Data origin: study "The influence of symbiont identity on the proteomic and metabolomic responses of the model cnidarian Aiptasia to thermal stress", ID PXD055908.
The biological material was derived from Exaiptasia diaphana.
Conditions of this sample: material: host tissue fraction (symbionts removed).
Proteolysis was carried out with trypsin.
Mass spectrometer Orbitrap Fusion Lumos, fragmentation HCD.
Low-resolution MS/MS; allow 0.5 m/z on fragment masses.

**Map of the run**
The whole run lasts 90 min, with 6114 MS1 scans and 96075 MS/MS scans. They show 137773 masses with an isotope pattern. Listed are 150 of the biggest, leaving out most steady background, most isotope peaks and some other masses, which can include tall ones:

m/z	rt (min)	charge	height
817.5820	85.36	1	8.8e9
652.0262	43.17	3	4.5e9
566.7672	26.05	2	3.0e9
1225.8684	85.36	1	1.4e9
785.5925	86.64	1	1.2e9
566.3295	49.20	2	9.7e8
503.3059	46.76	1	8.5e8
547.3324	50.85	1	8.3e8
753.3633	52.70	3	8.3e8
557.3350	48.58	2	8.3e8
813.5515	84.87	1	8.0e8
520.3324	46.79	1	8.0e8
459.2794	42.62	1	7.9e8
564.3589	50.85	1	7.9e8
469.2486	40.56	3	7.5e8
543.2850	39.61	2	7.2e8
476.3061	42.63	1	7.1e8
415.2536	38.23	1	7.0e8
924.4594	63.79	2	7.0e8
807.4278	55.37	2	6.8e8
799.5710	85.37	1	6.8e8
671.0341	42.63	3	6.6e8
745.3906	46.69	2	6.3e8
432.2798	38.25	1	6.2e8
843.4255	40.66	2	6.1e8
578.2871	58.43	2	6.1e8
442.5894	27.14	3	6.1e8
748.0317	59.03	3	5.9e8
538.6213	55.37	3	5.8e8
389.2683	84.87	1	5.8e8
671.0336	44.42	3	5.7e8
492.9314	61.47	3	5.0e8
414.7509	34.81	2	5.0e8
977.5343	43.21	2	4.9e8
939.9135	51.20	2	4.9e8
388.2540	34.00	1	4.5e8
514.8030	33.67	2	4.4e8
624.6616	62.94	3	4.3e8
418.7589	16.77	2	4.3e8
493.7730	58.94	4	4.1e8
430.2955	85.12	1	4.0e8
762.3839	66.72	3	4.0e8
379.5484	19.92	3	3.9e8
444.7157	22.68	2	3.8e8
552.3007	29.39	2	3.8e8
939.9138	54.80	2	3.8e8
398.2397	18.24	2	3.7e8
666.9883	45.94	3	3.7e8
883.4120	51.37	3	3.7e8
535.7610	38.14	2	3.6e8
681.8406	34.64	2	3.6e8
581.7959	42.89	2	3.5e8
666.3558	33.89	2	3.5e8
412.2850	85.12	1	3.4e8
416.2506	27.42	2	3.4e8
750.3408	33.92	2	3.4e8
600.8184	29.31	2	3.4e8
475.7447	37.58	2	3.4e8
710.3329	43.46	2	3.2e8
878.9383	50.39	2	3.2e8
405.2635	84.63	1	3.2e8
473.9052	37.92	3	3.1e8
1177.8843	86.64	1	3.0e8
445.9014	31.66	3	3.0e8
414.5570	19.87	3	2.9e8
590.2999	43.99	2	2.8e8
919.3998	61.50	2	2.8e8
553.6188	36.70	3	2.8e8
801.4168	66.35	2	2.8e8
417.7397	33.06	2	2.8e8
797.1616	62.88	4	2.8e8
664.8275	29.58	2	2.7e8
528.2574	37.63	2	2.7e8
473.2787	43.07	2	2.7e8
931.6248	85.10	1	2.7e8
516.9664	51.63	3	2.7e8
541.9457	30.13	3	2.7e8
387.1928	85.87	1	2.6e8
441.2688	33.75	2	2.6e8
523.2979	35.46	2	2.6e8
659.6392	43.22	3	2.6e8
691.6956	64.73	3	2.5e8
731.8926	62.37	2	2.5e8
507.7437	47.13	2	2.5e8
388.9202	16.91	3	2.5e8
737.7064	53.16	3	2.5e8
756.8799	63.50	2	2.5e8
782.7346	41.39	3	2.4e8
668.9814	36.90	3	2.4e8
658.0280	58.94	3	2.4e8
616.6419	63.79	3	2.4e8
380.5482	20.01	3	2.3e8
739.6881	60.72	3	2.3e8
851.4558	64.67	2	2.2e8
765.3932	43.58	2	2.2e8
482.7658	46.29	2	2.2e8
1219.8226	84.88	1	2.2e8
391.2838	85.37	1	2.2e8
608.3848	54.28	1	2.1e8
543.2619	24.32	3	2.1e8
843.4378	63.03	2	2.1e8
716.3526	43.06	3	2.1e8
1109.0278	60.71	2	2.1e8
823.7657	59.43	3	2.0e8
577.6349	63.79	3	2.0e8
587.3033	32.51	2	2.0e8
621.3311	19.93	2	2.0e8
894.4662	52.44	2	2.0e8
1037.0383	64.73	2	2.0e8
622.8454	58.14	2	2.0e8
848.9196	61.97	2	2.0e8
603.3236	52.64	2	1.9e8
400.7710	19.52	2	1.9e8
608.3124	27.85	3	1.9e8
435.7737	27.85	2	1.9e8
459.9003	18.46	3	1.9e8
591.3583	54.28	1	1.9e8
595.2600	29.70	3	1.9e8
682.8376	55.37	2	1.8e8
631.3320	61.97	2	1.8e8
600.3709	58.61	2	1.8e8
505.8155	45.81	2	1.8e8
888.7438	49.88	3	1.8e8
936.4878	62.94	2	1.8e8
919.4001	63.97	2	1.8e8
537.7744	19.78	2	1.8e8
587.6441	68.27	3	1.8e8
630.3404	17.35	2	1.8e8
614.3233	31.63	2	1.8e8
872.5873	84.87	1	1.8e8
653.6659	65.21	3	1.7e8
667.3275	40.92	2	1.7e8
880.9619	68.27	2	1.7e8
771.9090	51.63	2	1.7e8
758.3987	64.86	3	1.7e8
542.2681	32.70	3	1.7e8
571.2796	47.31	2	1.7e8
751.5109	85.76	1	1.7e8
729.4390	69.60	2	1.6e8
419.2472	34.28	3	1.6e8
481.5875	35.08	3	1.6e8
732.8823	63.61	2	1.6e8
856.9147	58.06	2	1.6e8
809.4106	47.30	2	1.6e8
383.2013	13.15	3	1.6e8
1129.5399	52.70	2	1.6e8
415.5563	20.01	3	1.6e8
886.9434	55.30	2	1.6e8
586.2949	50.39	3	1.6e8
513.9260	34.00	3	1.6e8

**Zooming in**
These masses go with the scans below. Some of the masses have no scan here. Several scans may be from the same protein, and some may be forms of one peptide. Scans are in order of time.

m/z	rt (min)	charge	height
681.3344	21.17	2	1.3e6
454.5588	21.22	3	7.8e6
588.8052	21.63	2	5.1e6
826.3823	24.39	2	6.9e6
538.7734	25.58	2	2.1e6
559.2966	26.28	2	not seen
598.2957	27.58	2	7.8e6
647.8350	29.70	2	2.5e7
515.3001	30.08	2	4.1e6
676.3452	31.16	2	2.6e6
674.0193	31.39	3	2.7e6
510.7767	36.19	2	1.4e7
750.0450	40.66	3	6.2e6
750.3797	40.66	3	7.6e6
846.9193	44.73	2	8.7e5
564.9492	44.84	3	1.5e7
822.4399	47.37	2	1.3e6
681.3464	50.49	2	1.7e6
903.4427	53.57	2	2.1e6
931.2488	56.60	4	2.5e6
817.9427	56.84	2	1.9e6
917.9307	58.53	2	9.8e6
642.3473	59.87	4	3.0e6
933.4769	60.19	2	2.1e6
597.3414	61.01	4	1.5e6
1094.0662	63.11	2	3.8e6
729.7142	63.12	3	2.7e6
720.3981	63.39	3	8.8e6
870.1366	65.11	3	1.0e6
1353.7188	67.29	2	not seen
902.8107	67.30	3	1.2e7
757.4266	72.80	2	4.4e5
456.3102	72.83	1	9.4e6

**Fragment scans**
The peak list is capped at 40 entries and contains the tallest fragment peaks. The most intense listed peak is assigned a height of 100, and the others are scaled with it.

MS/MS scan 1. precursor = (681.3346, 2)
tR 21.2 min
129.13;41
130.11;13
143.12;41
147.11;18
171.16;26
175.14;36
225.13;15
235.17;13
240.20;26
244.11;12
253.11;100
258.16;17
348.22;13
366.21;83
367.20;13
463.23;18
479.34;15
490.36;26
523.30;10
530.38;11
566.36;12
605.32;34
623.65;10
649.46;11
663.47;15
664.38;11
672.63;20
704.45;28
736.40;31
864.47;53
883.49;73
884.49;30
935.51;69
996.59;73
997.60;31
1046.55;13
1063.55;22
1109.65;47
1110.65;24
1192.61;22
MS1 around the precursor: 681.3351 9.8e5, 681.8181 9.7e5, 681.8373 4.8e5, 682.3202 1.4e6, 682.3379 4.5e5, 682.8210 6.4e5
Call: DHLIFSADC(cam)KR
P(correct): 99%
From: Uncharacterized protein (A0A913YMC4)
Peak annotations:
- 175.14: y1
- 225.13: a2
- 235.17: b2-H2O
- 253.11: b2
- 348.22: b3-H2O
- 366.21: b3
- 367.20: b3+i
- 463.23: y3
- 479.34: b4
- 530.38: b9^2
- 649.46: y5
- 672.63: p-H2O^2
- 736.40: y6
- 883.49: y7
- 884.49: y7+i
- 996.59: y8
- 997.60: y8+i
- 1109.65: y9
- 1110.65: y9+i

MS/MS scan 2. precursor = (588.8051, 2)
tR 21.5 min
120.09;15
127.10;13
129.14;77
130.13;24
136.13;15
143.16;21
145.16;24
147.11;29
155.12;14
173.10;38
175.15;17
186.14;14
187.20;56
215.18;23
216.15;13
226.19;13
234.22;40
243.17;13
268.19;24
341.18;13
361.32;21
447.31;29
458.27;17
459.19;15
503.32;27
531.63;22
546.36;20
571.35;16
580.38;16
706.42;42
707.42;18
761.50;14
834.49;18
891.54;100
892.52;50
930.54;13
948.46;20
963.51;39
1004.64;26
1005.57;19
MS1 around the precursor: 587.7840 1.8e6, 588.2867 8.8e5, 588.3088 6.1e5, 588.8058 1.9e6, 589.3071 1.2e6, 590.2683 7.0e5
Call: ATLGQC(cam)VNVSK
P(correct): 99%
From: Uncharacterized protein (A0A913YMC4)
Peak annotations:
- 129.14: y1-H2O
- 145.16: a2
- 147.11: y1
- 155.12: b2-H2O
- 173.10: b2
- 234.22: y2
- 268.19: b3-H2O
- 447.31: y4
- 546.36: y5
- 706.42: y6
- 707.42: y6+i
- 834.49: y7
- 891.54: y8
- 892.52: y8+i
- 1004.64: y9
- 1005.57: y9+i

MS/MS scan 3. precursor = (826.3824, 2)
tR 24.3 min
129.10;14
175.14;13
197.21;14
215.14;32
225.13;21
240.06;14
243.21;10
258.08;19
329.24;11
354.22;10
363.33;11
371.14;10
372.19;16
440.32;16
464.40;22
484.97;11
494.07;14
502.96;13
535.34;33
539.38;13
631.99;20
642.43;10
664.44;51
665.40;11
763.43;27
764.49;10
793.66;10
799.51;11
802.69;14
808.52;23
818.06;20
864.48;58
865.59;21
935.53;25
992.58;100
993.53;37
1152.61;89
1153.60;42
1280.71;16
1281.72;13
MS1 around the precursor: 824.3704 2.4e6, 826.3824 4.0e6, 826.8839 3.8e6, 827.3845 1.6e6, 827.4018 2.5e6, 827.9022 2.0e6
Call: ELEQC(cam)GATVEATSTR
P(correct): 99%
From: Uncharacterized protein (A0A913YMC4)
Peak annotations:
- 175.14: y1
- 215.14: a2
- 225.13: b2-H2O
- 243.21: b2
- 354.22: b3-H2O
- 363.33: y3
- 372.19: b3
- 464.40: y4
- 535.34: y5
- 631.99: y12-H2O^2
- 642.43: b5-H2O
- 664.44: y6
- 665.40: y6+i
- 763.43: y7
- 764.49: y7+i
- 864.48: y8
- 865.59: y8+i
- 935.53: y9
- 992.58: y10
- 993.53: y10+i
- 1152.61: y11
- 1153.60: y11+i
- 1280.71: y12
- 1281.72: y12+i

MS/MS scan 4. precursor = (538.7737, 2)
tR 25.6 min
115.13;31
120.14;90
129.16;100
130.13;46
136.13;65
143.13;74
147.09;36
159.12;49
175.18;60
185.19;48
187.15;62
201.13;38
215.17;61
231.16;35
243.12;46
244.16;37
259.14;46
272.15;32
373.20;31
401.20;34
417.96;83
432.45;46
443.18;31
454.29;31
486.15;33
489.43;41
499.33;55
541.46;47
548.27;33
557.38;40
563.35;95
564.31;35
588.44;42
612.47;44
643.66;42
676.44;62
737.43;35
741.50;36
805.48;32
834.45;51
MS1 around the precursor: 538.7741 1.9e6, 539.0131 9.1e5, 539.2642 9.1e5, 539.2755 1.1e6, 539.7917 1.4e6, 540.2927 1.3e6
Call: AAEEIGM(ox)LAR
P(correct): 99%
From: C-1-tetrahydrofolate synthase, cytoplasmic (A0A913XLH5)
Peak annotations:
- 115.13: a2
- 143.13: b2
- 175.18: y1
- 272.15: b3
- 401.20: b4
- 563.35: y5
- 564.31: y5+i
- 676.44: y6
- 805.48: y7

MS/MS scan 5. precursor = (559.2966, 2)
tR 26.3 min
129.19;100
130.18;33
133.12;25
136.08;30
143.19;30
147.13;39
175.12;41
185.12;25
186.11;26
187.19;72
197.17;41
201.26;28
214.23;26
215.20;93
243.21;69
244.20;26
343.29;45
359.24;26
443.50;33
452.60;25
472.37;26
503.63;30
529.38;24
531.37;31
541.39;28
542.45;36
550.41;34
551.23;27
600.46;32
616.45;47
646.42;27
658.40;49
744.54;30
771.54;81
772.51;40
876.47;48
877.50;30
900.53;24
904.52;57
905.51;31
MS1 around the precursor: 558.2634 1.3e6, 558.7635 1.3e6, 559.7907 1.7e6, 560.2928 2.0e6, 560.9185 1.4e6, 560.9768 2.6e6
Call: QLTEDVASVR
P(correct): 90%
From: C-1-tetrahydrofolate synthase, cytoplasmic (A0A913XLH5)
Peak annotations:
- 175.12: y1
- 214.23: a2
- 343.29: b3
- 472.37: b4
- 531.37: y5
- 550.41: p-H2O^2
- 646.42: y6
- 876.47: y8
- 877.50: y8+i

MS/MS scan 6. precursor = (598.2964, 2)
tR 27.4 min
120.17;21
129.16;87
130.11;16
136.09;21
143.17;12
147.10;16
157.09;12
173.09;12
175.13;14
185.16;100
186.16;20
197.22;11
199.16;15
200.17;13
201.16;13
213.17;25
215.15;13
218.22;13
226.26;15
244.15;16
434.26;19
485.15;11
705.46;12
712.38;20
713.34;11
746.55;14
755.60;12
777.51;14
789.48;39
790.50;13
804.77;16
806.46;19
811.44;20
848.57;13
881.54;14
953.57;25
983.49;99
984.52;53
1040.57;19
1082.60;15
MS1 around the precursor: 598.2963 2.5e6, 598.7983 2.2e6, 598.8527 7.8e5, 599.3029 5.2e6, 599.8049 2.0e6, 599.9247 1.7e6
Call: LVGDVDYSEAK
P(correct): 99%
From: C-1-tetrahydrofolate synthase, cytoplasmic (A0A913XLH5)
Peak annotations:
- 129.16: y1-H2O
- 136.09: Y immonium
- 147.10: y1
- 185.16: a2
- 213.17: b2
- 218.22: y2
- 434.26: y4
- 712.38: y6
- 713.34: y6+i
- 811.44: y7
- 983.49: y9
- 984.52: y9+i
- 1082.60: y10

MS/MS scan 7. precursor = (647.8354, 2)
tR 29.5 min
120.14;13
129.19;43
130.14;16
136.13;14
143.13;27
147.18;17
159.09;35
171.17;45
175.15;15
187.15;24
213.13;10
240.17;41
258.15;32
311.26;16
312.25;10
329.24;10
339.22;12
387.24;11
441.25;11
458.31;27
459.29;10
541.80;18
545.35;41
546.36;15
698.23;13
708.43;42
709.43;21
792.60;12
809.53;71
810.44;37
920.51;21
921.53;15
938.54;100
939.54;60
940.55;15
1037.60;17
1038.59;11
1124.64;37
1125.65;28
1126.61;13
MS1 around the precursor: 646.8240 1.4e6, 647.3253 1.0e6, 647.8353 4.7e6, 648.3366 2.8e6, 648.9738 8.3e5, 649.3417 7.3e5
Call: VASVETYSPVSR
P(correct): 99%
From: Uncharacterized protein (A0A913YMC4)
Peak annotations:
- 136.13: Y immonium
- 143.13: a2
- 171.17: b2
- 175.15: y1
- 240.17: b3-H2O
- 258.15: b3
- 329.24: a4
- 339.22: b4-H2O
- 441.25: y4-NH3
- 458.31: y4
- 459.29: y4+i
- 545.35: y5
- 546.36: y5+i
- 708.43: y6
- 709.43: y6+i
- 809.53: y7
- 810.44: y7+i
- 920.51: y8-H2O
- 938.54: y8
- 939.54: y8+i
- 1037.60: y9
- 1038.59: y9+i
- 1124.64: y10
- 1125.65: y10+i

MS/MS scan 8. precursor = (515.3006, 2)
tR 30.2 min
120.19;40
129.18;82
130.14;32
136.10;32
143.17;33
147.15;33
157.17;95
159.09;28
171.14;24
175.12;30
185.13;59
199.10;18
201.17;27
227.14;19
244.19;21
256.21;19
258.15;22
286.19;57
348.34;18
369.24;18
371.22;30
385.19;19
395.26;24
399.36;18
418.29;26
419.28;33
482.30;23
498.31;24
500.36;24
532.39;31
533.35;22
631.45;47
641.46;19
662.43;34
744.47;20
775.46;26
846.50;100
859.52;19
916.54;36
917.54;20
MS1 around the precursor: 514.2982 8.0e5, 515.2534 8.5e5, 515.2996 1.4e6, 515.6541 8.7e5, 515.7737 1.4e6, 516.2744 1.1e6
Call: LGDIVIASNK
P(correct): 99%
From: C-1-tetrahydrofolate synthase, cytoplasmic (A0A913XLH5)
Peak annotations:
- 129.18: y1-H2O
- 143.17: a2
- 147.15: y1
- 171.14: b2
- 244.19: y2-NH3
- 258.15: a3
- 286.19: b3
- 348.34: y3
- 371.22: a4
- 399.36: b4
- 419.28: y4
- 498.31: b5
- 532.39: y5
- 631.45: y6
- 744.47: y7
- 859.52: y8
- 916.54: y9
- 917.54: y9+i

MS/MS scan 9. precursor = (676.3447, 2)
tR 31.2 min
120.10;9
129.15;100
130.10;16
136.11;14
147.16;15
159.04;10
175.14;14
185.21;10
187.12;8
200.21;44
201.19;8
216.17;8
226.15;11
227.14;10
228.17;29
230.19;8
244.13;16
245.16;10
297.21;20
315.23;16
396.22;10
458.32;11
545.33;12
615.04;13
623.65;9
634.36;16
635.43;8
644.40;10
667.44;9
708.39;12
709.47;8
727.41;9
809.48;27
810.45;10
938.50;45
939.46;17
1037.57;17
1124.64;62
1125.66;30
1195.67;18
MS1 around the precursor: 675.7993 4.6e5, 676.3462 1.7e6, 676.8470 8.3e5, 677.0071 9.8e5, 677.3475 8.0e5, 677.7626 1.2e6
Relative to scan 7, the neutral mass is about 57.02 Da heavier. The peaks in common include that scan's y1, y4, y5, y6, y7, y8, y9 and y10. Shifted by that mass: that scan's b2 to 228.17, b3 to 315.23.
Call: (cam)-VASVETYSPVSR
P(correct): 80%
Other possibilities: something unlisted 20%
From: Uncharacterized protein (A0A913YMC4), if the peptide is right
Peak annotations:
- 129.15: a1
- 136.11: Y immonium
- 175.14: y1
- 200.21: a2
- 228.17: b2
- 244.13: y2-H2O
- 297.21: b3-H2O
- 315.23: b3
- 396.22: b4-H2O
- 458.32: y4
- 545.33: y5
- 644.40: b6
- 667.44: p-H2O^2
- 708.39: y6
- 809.48: y7
- 810.45: y7+i
- 938.50: y8
- 939.46: y8+i
- 1037.57: y9
- 1124.64: y10
- 1125.66: y10+i
- 1195.67: y11

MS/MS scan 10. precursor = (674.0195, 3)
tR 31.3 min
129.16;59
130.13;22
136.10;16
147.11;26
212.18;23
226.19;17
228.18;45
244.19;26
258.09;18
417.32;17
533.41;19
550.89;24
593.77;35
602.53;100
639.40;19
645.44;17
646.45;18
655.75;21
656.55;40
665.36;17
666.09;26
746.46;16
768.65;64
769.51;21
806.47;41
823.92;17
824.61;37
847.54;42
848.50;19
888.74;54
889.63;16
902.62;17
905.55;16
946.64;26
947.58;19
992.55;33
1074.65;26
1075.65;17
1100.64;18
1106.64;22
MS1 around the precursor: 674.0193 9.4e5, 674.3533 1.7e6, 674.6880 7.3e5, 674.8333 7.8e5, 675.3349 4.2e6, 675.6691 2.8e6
Call: GAVQEPQHVQVTTLDNGVK
P(correct): 99%
From: Uncharacterized protein (A0A913YMC4)
Peak annotations:
- 129.16: b2
- 147.11: y1
- 228.18: b3
- 417.32: y4
- 645.44: y6
- 746.46: y7
- 768.65: y14^2
- 847.54: y8 or b8
- 1074.65: y10 or b10

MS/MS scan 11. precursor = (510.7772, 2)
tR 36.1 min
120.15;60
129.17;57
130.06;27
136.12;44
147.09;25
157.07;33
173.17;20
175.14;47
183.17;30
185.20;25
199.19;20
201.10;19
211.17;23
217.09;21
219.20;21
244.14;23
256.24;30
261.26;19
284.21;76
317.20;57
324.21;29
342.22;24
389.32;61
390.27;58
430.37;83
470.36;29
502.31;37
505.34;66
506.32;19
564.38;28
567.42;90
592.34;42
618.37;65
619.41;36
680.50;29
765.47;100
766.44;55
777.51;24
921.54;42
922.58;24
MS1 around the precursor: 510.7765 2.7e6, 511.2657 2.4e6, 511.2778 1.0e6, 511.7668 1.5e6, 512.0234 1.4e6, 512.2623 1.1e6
Call: VGVFLDAGSR
P(correct): 99%
From: Uncharacterized protein (A0A913YMC4)
Peak annotations:
- 120.15: F immonium
- 129.17: a2
- 157.07: b2
- 175.14: y1
- 244.14: y2-H2O or y5-H2O^2
- 256.24: b3
- 390.27: y4
- 505.34: y5
- 506.32: y5+i
- 618.37: y6
- 765.47: y7
- 766.44: y7+i
- 921.54: y9
- 922.58: y9+i

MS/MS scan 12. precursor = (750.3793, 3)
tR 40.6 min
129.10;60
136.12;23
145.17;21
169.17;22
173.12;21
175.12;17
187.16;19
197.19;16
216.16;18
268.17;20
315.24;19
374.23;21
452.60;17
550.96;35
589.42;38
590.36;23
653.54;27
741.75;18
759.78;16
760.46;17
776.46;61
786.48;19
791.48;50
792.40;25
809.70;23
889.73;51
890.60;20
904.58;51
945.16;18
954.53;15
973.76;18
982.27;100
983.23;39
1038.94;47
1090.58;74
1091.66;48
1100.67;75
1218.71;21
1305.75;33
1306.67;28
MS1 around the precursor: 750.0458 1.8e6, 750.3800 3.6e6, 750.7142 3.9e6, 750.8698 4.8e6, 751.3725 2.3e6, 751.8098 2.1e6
Call: ATLGQC(cam)VNVSKGEISDAEITR picked at isotope +1
P(correct): 98%
From: Uncharacterized protein (A0A913YMC4)
Peak annotations:
- 145.17: a2
- 173.12: b2
- 175.12: y1
- 268.17: b3-H2O
- 315.24: a4
- 589.42: y5
- 653.54: y12^2
- 759.78: y14^2
- 791.48: y7
- 792.40: y7+i
- 809.70: y15^2
- 889.73: y16^2
- 904.58: y8
- 982.27: y18^2
- 1038.94: y19^2
- 1090.58: y10
- 1091.66: y10+i
- 1218.71: y11
- 1305.75: y12
- 1306.67: y12+i

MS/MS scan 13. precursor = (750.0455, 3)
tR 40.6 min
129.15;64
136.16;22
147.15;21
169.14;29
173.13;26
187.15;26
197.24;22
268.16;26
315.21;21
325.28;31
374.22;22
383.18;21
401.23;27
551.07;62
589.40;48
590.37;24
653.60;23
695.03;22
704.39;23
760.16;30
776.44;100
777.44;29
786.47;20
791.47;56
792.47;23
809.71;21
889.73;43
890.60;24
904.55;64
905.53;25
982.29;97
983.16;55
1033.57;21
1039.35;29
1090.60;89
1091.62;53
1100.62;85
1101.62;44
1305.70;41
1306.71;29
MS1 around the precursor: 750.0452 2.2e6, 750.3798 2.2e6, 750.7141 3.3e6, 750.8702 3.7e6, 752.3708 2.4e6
Call: ATLGQC(cam)VNVSKGEISDAEITR
P(correct): 99%
From: Uncharacterized protein (A0A913YMC4)
Peak annotations:
- 173.13: b2
- 268.16: b3-H2O
- 315.21: a4
- 325.28: b4-H2O
- 589.40: y5
- 590.37: y5+i
- 653.60: y12^2
- 704.39: y6
- 760.16: y14^2
- 791.47: y7
- 792.47: y7+i
- 809.71: y15^2
- 889.73: y16^2
- 904.55: y8
- 905.53: y8+i
- 982.29: y18^2
- 1033.57: y9
- 1090.60: y10
- 1091.62: y10+i
- 1305.70: y12
- 1306.71: y12+i

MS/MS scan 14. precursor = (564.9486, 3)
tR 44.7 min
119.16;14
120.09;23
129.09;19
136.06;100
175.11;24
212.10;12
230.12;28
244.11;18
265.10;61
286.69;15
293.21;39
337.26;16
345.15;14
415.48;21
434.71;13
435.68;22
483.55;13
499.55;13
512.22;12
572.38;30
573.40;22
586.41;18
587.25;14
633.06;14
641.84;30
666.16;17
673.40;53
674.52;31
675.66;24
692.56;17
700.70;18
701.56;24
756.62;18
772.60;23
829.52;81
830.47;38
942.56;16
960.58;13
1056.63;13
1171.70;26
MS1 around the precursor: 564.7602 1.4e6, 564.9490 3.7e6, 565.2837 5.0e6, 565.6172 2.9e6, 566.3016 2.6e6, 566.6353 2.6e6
Call: YETQDNLGVTHFLR
P(correct): 99%
From: Uncharacterized protein (A0A913YMC4)
Peak annotations:
- 120.09: F immonium
- 136.06: Y immonium
- 175.11: y1
- 265.10: a2
- 286.69: y4^2
- 293.21: b2
- 337.26: y5^2
- 415.48: y7^2
- 572.38: y4
- 586.41: y10^2
- 673.40: y5
- 756.62: y13-H2O^2
- 772.60: y6
- 829.52: y7
- 830.47: y7+i
- 942.56: y8
- 1056.63: y9
- 1171.70: y10

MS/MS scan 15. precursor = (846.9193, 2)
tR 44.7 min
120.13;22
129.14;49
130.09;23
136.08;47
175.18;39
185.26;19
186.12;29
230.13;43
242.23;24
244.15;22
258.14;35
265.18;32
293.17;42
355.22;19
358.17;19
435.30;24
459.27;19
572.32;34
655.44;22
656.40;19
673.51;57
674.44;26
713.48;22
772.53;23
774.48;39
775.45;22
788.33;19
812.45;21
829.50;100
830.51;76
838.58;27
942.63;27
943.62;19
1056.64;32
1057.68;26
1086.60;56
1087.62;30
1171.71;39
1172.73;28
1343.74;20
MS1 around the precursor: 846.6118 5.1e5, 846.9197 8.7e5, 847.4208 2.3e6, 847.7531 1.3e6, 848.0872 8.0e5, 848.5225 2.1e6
Same neutral mass as scan 14, at another charge and at about the same time. The peaks in common include scan 14's y1, y4, y5, y6, y7, y8, y9 and y10.
Call: YETQDNLGVTHFLR
P(correct): 99%
From: Uncharacterized protein (A0A913YMC4)
Peak annotations:
- 120.13: F immonium
- 175.18: y1
- 265.18: a2
- 293.17: b2
- 435.30: y3
- 572.32: y4
- 655.44: y5-H2O
- 673.51: y5
- 674.44: y5+i
- 772.53: y6
- 812.45: y7-NH3
- 829.50: y7
- 942.63: y8
- 943.62: y8+i
- 1056.64: y9
- 1057.68: y9+i
- 1171.71: y10
- 1172.73: y10+i

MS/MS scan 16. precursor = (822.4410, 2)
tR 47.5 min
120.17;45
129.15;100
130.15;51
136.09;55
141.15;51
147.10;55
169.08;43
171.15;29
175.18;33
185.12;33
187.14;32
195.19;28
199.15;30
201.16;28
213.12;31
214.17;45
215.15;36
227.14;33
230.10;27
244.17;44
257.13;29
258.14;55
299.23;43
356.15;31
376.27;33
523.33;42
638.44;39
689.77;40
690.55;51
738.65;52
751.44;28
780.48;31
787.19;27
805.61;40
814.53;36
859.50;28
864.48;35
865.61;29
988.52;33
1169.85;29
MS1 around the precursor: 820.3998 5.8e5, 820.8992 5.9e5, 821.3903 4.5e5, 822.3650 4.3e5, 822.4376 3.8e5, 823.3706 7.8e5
Call: VGGITTNHLLDFTQK
P(correct): 99%
From: Uncharacterized protein (A0A913YMC4)
Peak annotations:
- 120.17: F immonium
- 129.15: a2
- 147.10: y1
- 214.17: b3
- 257.13: y2-H2O
- 299.23: a4
- 376.27: y3
- 523.33: y4
- 638.44: y5
- 751.44: y6
- 780.48: b8
- 864.48: y7

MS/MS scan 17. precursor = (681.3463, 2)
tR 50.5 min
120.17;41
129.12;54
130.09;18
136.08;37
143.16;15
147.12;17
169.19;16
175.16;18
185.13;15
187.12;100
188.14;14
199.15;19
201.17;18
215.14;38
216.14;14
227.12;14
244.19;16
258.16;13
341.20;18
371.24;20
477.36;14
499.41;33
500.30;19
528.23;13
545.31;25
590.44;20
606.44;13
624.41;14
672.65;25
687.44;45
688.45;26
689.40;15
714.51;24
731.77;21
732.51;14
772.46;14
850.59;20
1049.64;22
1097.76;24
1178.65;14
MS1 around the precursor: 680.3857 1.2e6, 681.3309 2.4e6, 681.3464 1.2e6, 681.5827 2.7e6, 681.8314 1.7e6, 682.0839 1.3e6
Call: QGFNDLPIC(cam)VAK
P(correct): 90%
From: C-1-tetrahydrofolate synthase, cytoplasmic (A0A913XLH5)
Peak annotations:
- 120.17: F immonium
- 129.12: y1-H2O
- 147.12: y1
- 169.19: b2-NH3
- 201.17: y2-NH3
- 477.36: y4
- 545.31: b5-NH3
- 590.44: y5
- 672.65: p-H2O^2
- 687.44: y6
- 688.45: y6+i
- 772.46: b7

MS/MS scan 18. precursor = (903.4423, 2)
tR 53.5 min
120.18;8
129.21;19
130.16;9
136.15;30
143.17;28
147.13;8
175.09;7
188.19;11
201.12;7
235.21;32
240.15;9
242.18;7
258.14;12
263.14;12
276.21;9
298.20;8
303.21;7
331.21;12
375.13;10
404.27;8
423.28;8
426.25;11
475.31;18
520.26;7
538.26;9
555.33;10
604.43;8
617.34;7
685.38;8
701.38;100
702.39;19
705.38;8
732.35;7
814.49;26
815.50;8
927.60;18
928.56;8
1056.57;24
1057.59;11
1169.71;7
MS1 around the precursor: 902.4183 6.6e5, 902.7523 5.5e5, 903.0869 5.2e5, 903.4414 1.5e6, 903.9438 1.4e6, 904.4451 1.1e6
Call: VYGSDDIELLPEAQEK
P(correct): 99%
From: C-1-tetrahydrofolate synthase, cytoplasmic (A0A913XLH5)
Peak annotations:
- 129.21: y1-H2O
- 136.15: Y immonium
- 147.13: y1
- 235.21: a2
- 258.14: y2-H2O
- 263.14: b2
- 276.21: y2
- 303.21: b3-NH3
- 404.27: y3
- 475.31: y4
- 604.43: y5
- 701.38: y6
- 702.39: y6+i
- 732.35: b7-H2O
- 814.49: y7
- 815.50: y7+i
- 927.60: y8
- 928.56: y8+i
- 1056.57: y9
- 1057.59: y9+i
- 1169.71: y10

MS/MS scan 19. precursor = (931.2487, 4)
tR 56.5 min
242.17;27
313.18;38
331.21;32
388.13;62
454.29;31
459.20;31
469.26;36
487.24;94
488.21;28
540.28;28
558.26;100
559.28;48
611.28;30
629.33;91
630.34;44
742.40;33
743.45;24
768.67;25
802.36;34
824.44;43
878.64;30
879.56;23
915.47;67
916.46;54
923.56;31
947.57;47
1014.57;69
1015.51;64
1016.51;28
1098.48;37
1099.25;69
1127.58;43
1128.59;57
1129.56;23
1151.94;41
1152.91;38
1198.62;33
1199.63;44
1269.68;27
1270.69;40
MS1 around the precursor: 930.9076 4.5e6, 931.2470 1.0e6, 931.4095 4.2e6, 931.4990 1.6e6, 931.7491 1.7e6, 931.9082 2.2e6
Call: ASTAVPLNEPLVDLPGKGAVQEPQHVQVTTLDNGVK
P(correct): 50%
Other possibilities: something unlisted 50%
From: Uncharacterized protein (A0A913YMC4), if the peptide is right
Peak annotations:
- 242.17: b3-H2O
- 313.18: b4-H2O
- 331.21: b4
- 768.67: y14^2
- 947.57: y27^3
- 1098.48: y31^3
- 1151.94: y22^2

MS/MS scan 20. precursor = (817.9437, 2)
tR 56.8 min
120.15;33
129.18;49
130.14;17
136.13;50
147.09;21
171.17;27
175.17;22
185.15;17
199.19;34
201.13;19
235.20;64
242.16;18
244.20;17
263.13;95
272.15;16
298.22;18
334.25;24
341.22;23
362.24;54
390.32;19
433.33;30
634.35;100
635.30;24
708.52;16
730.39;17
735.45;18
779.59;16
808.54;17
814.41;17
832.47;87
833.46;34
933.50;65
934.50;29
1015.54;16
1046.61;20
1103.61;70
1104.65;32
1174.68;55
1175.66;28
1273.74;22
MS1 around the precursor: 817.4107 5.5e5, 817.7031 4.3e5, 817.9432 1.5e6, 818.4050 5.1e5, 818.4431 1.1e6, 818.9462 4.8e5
Call: YVVVAGITPTPFGEGK
P(correct): 99%
From: C-1-tetrahydrofolate synthase, cytoplasmic (A0A913XLH5)
Peak annotations:
- 120.15: F immonium
- 129.18: y1-H2O
- 147.09: y1
- 235.20: a2
- 263.13: b2
- 334.25: a3
- 362.24: b3
- 390.32: y4
- 433.33: a4
- 634.35: y6
- 635.30: y6+i
- 735.45: y7
- 814.41: y8-H2O
- 832.47: y8
- 833.46: y8+i
- 933.50: y9
- 934.50: y9+i
- 1046.61: y10
- 1103.61: y11
- 1104.65: y11+i
- 1174.68: y12
- 1175.66: y12+i
- 1273.74: y13

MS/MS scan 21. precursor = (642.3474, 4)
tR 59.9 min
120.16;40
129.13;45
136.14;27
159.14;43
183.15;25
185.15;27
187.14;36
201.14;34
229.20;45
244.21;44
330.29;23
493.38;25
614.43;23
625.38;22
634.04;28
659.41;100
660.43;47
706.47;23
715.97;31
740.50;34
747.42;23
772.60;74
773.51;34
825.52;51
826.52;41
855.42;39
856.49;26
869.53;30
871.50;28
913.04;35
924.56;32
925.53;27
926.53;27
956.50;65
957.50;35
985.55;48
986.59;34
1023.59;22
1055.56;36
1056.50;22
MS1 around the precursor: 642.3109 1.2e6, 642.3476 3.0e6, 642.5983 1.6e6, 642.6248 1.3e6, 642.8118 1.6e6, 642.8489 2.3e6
Call: GDWIKPGAVVIDC(cam)GINVIPDATKK
P(correct): 90%
From: C-1-tetrahydrofolate synthase, cytoplasmic (A0A913XLH5)
Peak annotations:
- 129.13: y1-H2O
- 159.14: W immonium
- 330.29: y6^2
- 493.38: y9^2
- 659.41: y6
- 660.43: y6+i
- 706.47: b13^2
- 715.97: y13^2
- 772.60: y7 or y14^2
- 825.52: b8
- 871.50: y8 or y16^2
- 924.56: b9
- 985.55: y9
- 986.59: y9+i
- 1023.59: b10

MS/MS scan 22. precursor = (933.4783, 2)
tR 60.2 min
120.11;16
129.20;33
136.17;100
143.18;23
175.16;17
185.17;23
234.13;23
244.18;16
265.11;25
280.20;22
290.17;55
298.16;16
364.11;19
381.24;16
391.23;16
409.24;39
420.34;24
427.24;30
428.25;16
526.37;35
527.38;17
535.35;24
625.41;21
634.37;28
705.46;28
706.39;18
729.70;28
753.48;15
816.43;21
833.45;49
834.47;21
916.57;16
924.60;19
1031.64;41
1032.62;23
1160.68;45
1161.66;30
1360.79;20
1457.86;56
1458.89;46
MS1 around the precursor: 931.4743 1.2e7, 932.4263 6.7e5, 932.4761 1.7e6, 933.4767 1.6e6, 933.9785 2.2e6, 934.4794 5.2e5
Call: GSYTPSLEVVQAVDSVSK
P(correct): 99%
From: Uncharacterized protein (A0A913YMC4)
Peak annotations:
- 129.20: y1-H2O
- 136.17: Y immonium
- 234.13: y2
- 280.20: a3
- 290.17: b3-H2O
- 381.24: a4
- 391.23: b4-H2O
- 409.24: b4
- 420.34: y4
- 535.35: y5
- 634.37: y6
- 705.46: y7
- 706.39: b7
- 729.70: y14^2
- 816.43: y8-NH3
- 833.45: y8
- 834.47: y8+i
- 916.57: b9-H2O
- 924.60: p-H2O^2
- 1031.64: y10
- 1032.62: y10+i
- 1160.68: y11
- 1360.79: y13
- 1457.86: y14
- 1458.89: y14+i

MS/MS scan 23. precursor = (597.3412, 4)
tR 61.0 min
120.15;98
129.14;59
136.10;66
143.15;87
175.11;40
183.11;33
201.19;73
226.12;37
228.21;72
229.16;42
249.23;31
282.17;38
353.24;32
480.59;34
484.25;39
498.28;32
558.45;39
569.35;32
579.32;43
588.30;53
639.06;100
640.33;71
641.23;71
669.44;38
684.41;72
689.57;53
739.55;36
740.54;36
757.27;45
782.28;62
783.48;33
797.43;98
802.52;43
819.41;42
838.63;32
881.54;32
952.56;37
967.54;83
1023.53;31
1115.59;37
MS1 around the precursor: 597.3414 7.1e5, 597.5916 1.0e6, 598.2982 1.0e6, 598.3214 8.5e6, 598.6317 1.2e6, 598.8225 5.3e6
Call: VKLDLAVAATQPQVAVLEDLHR
P(correct): 99%
From: Uncharacterized protein (A0A913YMC4)
Peak annotations:
- 175.11: y1
- 228.21: b2
- 569.35: b5
- 639.06: y11^2
- 640.33: b6
- 669.44: y5
- 739.55: b7
- 782.28: y6
- 783.48: y6+i
- 881.54: y7 or b9
- 952.56: y8
- 1023.53: y19^2

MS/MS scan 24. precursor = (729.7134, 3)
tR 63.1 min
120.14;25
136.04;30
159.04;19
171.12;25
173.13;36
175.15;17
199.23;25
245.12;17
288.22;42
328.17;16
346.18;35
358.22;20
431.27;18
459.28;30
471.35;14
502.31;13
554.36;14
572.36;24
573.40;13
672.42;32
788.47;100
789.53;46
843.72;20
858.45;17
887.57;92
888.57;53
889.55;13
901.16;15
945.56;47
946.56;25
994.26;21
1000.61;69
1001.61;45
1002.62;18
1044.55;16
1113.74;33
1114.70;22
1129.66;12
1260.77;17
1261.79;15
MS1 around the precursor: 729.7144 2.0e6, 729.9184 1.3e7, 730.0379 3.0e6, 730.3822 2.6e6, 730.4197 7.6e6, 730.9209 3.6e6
Call: VVAGQPLADEYVSENLDLVR
P(correct): 90%
From: C-1-tetrahydrofolate synthase, cytoplasmic (A0A913XLH5)
Peak annotations:
- 136.04: Y immonium
- 171.12: a2
- 175.15: y1
- 199.23: b2
- 502.31: y4
- 572.36: b11^2
- 843.72: b16^2
- 858.45: y7
- 901.16: b17^2
- 945.56: y8
- 946.56: y8+i
- 1044.55: y9 or y19^2

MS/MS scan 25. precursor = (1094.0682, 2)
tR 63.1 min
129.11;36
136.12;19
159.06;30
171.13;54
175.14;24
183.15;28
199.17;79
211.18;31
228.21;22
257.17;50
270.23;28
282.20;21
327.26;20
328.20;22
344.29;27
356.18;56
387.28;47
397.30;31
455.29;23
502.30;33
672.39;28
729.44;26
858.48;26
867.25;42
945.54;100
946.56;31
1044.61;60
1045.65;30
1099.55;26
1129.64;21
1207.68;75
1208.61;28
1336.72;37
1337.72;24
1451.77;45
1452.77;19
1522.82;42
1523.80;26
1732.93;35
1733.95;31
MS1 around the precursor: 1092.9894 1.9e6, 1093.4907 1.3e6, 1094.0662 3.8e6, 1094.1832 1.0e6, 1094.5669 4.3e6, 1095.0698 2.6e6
Same neutral mass as scan 24, at another charge and at about the same time. Recurring here: scan 24's b2, y1, y4, y7 and y8.
Call: VVAGQPLADEYVSENLDLVR
P(correct): 99%
From: C-1-tetrahydrofolate synthase, cytoplasmic (A0A913XLH5)
Peak annotations:
- 136.12: Y immonium
- 171.13: a2
- 175.14: y1
- 199.17: b2
- 257.17: y2-NH3
- 270.23: b3
- 327.26: b4
- 387.28: y3
- 455.29: b5
- 502.30: y4
- 729.44: y6
- 858.48: y7
- 867.25: y15^2
- 945.54: y8
- 946.56: y8+i
- 1044.61: y9
- 1045.65: y9+i
- 1207.68: y10
- 1208.61: y10+i
- 1336.72: y11
- 1337.72: y11+i
- 1451.77: y12
- 1452.77: y12+i
- 1522.82: y13
- 1523.80: y13+i
- 1732.93: y15
- 1733.95: y15+i

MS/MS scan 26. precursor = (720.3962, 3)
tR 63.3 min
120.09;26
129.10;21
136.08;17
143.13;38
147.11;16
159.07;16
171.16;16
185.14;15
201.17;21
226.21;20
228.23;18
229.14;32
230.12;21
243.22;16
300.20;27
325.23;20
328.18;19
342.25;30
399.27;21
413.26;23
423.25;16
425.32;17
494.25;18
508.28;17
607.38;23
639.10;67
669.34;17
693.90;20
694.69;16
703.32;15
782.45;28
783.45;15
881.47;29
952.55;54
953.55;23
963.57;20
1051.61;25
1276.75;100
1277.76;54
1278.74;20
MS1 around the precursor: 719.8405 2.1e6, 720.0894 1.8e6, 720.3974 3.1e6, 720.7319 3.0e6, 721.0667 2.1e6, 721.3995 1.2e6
Relative to scan 23, the neutral mass is about 227.17 Da lighter. Recurring here: that scan's y5, y6, y8 and y11^2. Shifted by that mass: that scan's b5 to 342.25 (b3 here), b6 to 413.26 (b4 here).
Call: LDLAVAATQPQVAVLEDLHR
P(correct): 99%
From: Uncharacterized protein (A0A913YMC4)
Peak annotations:
- 201.17: a2
- 229.14: b2
- 325.23: b3-NH3
- 342.25: b3
- 413.26: b4
- 425.32: y3
- 494.25: b5-H2O
- 639.10: y11^2
- 669.34: y5
- 693.90: y12-H2O^2
- 703.32: y12^2
- 782.45: y6
- 783.45: y6+i
- 881.47: y7
- 952.55: y8
- 953.55: y8+i
- 963.57: b10-NH3
- 1051.61: y9
- 1276.75: y11
- 1277.76: y11+i

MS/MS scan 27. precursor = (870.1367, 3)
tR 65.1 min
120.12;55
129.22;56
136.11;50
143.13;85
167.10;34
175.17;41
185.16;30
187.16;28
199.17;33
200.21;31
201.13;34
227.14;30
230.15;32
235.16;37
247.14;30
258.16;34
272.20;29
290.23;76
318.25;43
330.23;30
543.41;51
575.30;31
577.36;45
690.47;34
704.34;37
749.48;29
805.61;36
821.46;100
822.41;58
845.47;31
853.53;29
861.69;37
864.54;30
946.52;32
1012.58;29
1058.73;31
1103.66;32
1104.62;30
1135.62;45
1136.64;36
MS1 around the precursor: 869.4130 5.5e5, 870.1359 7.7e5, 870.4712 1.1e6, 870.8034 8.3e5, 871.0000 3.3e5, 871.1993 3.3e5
Call: (cam)-LFTTKPTVSAVGDVTNVPHINDLL
P(correct): 35%
Other possibilities: something unlisted 65%
From: Uncharacterized protein (A0A913YMC4), if the peptide is right
Peak annotations:
- 120.12: F immonium
- 143.13: a1
- 227.14: y2-H2O
- 290.23: a2
- 318.25: b2
- 704.34: y13^2
- 821.46: y7
- 822.41: y7+i
- 864.54: p-H2O^3
- 1103.66: b10
- 1135.62: y10
- 1136.64: y10+i

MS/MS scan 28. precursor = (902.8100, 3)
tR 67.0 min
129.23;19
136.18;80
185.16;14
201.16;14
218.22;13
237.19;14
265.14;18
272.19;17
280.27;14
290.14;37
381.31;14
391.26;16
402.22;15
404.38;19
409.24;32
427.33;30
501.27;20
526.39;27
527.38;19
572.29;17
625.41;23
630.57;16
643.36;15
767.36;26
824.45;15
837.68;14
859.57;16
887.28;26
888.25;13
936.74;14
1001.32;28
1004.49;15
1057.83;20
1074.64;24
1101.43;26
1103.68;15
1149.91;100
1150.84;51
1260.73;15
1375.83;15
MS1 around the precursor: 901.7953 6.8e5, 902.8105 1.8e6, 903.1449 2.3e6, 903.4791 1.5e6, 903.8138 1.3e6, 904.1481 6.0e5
Relative to scan 22, this peptide measures about 840.47 Da heavier. The peaks in common include that scan's b4. Moved by the same mass, divided by the ion's charge: that scan's y2 to 1074.64 (y10 here), y4 to 1260.73 (y12 here), y5 to 1375.83 (y13 here), y14^2 to 1149.91 (y22^2 here).
Call: GSYTPSLEVVQAVDSVSKNDILSVAK
P(correct): 99%
From: Uncharacterized protein (A0A913YMC4)
Peak annotations:
- 129.23: y1-H2O
- 136.18: Y immonium
- 201.16: y2-NH3
- 218.22: y2
- 280.27: a3
- 290.14: b3-H2O
- 391.26: b4-H2O
- 404.38: y4
- 409.24: b4
- 630.57: y6
- 767.36: b15^2
- 837.68: y16^2
- 859.57: y8
- 887.28: y17^2
- 936.74: y18^2
- 1001.32: y19^2
- 1057.83: y20^2
- 1074.64: y10
- 1101.43: y21^2
- 1149.91: y22^2
- 1260.73: y12
- 1375.83: y13

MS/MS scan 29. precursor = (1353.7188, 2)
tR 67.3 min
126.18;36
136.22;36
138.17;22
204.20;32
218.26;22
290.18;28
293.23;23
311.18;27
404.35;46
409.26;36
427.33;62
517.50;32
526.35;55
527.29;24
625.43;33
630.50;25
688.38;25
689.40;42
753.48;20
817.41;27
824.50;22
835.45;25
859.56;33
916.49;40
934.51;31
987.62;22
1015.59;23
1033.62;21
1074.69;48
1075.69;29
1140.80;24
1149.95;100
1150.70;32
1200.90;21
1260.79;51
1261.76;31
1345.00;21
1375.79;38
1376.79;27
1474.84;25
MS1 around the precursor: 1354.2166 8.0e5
The same neutral mass as scan 28, in a different charge state and at about the same time. The peaks in common include scan 28's y2, y4, y6, y8, y10, y12, y13 and y22^2.
Call: GSYTPSLEVVQAVDSVSKNDILSVAK
P(correct): 99%
From: Uncharacterized protein (A0A913YMC4)
Peak annotations:
- 136.22: Y immonium
- 218.26: y2
- 290.18: b3-H2O
- 404.35: y4
- 409.26: b4
- 517.50: y5
- 630.50: y6
- 688.38: b7-H2O
- 817.41: b8-H2O
- 835.45: b8
- 859.56: y8
- 916.49: b9-H2O
- 934.51: b9
- 987.62: y9
- 1015.59: b10-H2O
- 1033.62: b10
- 1074.69: y10
- 1075.69: y10+i
- 1140.80: y22-H2O^2
- 1149.95: y22^2
- 1260.79: y12
- 1261.76: y12+i
- 1345.00: p-H2O^2
- 1375.79: y13
- 1376.79: y13+i
- 1474.84: y14

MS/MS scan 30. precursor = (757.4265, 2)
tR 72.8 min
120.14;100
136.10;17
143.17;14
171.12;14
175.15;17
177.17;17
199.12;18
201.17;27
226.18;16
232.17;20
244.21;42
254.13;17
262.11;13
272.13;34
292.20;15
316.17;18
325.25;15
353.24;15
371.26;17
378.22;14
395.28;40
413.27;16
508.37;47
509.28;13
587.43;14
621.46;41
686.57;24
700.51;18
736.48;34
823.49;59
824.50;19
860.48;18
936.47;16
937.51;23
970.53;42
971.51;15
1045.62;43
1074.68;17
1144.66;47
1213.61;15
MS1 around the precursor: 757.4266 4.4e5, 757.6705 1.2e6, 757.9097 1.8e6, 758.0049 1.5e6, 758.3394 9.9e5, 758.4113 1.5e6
Call: not identified

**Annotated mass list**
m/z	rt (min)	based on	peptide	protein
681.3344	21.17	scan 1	DHLIFSADC(cam)KR	Uncharacterized protein (A0A913YMC4)
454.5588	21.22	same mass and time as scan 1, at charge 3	DHLIFSADC(cam)KR	Uncharacterized protein (A0A913YMC4)
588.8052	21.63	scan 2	ATLGQC(cam)VNVSK	Uncharacterized protein (A0A913YMC4)
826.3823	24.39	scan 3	ELEQC(cam)GATVEATSTR	Uncharacterized protein (A0A913YMC4)
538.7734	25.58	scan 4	AAEEIGM(ox)LAR	C-1-tetrahydrofolate synthase, cytoplasmic (A0A913XLH5)
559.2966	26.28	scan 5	QLTEDVASVR	C-1-tetrahydrofolate synthase, cytoplasmic (A0A913XLH5)
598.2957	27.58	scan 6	LVGDVDYSEAK	C-1-tetrahydrofolate synthase, cytoplasmic (A0A913XLH5)
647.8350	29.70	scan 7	VASVETYSPVSR	Uncharacterized protein (A0A913YMC4)
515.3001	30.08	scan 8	LGDIVIASNK	C-1-tetrahydrofolate synthase, cytoplasmic (A0A913XLH5)
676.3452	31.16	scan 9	(cam)-VASVETYSPVSR (uncertain)	Uncharacterized protein (A0A913YMC4), if the peptide is right
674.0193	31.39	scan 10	GAVQEPQHVQVTTLDNGVK	Uncharacterized protein (A0A913YMC4)
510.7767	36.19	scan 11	VGVFLDAGSR	Uncharacterized protein (A0A913YMC4)
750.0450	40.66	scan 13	ATLGQC(cam)VNVSKGEISDAEITR	Uncharacterized protein (A0A913YMC4)
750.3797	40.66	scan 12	ATLGQC(cam)VNVSKGEISDAEITR picked at isotope +1	Uncharacterized protein (A0A913YMC4)
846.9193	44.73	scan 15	YETQDNLGVTHFLR	Uncharacterized protein (A0A913YMC4)
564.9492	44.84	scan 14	YETQDNLGVTHFLR	Uncharacterized protein (A0A913YMC4)
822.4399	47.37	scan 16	VGGITTNHLLDFTQK	Uncharacterized protein (A0A913YMC4)
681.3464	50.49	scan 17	QGFNDLPIC(cam)VAK	C-1-tetrahydrofolate synthase, cytoplasmic (A0A913XLH5)
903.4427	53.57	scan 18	VYGSDDIELLPEAQEK	C-1-tetrahydrofolate synthase, cytoplasmic (A0A913XLH5)
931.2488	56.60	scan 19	ASTAVPLNEPLVDLPGKGAVQEPQHVQVTTLDNGVK (only a guess)	Uncharacterized protein (A0A913YMC4), if the peptide is right
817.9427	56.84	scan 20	YVVVAGITPTPFGEGK	C-1-tetrahydrofolate synthase, cytoplasmic (A0A913XLH5)
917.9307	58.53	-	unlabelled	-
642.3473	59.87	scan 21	GDWIKPGAVVIDC(cam)GINVIPDATKK	C-1-tetrahydrofolate synthase, cytoplasmic (A0A913XLH5)
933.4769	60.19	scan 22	GSYTPSLEVVQAVDSVSK	Uncharacterized protein (A0A913YMC4)
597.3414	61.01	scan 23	VKLDLAVAATQPQVAVLEDLHR	Uncharacterized protein (A0A913YMC4)
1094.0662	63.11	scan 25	VVAGQPLADEYVSENLDLVR	C-1-tetrahydrofolate synthase, cytoplasmic (A0A913XLH5)
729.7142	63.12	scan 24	VVAGQPLADEYVSENLDLVR	C-1-tetrahydrofolate synthase, cytoplasmic (A0A913XLH5)
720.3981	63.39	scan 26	LDLAVAATQPQVAVLEDLHR	Uncharacterized protein (A0A913YMC4)
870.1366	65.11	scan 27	(cam)-LFTTKPTVSAVGDVTNVPHINDLL (only a guess)	Uncharacterized protein (A0A913YMC4), if the peptide is right
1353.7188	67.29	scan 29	GSYTPSLEVVQAVDSVSKNDILSVAK	Uncharacterized protein (A0A913YMC4)
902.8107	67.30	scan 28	GSYTPSLEVVQAVDSVSKNDILSVAK	Uncharacterized protein (A0A913YMC4)
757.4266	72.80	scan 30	unlabelled	-
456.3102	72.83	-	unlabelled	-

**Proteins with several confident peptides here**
- Scans 1, 2, 3, 7, 10, 11, 12, 13, 14, 15, 16, 22, 23, 26, 28 and 29: 13 peptides of Uncharacterized protein (A0A913YMC4). These scans cover residues 44-98, 116-141, 172-193, 211-225, 369-389 and 420-445 of its 470 residues. Scans 9, 19 and 27 may belong here too.
- Scans 4, 5, 6, 8, 17, 18, 20, 21, 24 and 25: 9 peptides of C-1-tetrahydrofolate synthase, cytoplasmic (A0A913XLH5). These scans cover residues 21-30, 61-70, 226-249, 254-264, 373-388, 588-597, 715-734, 835-850 and 857-868 of its 937 residues.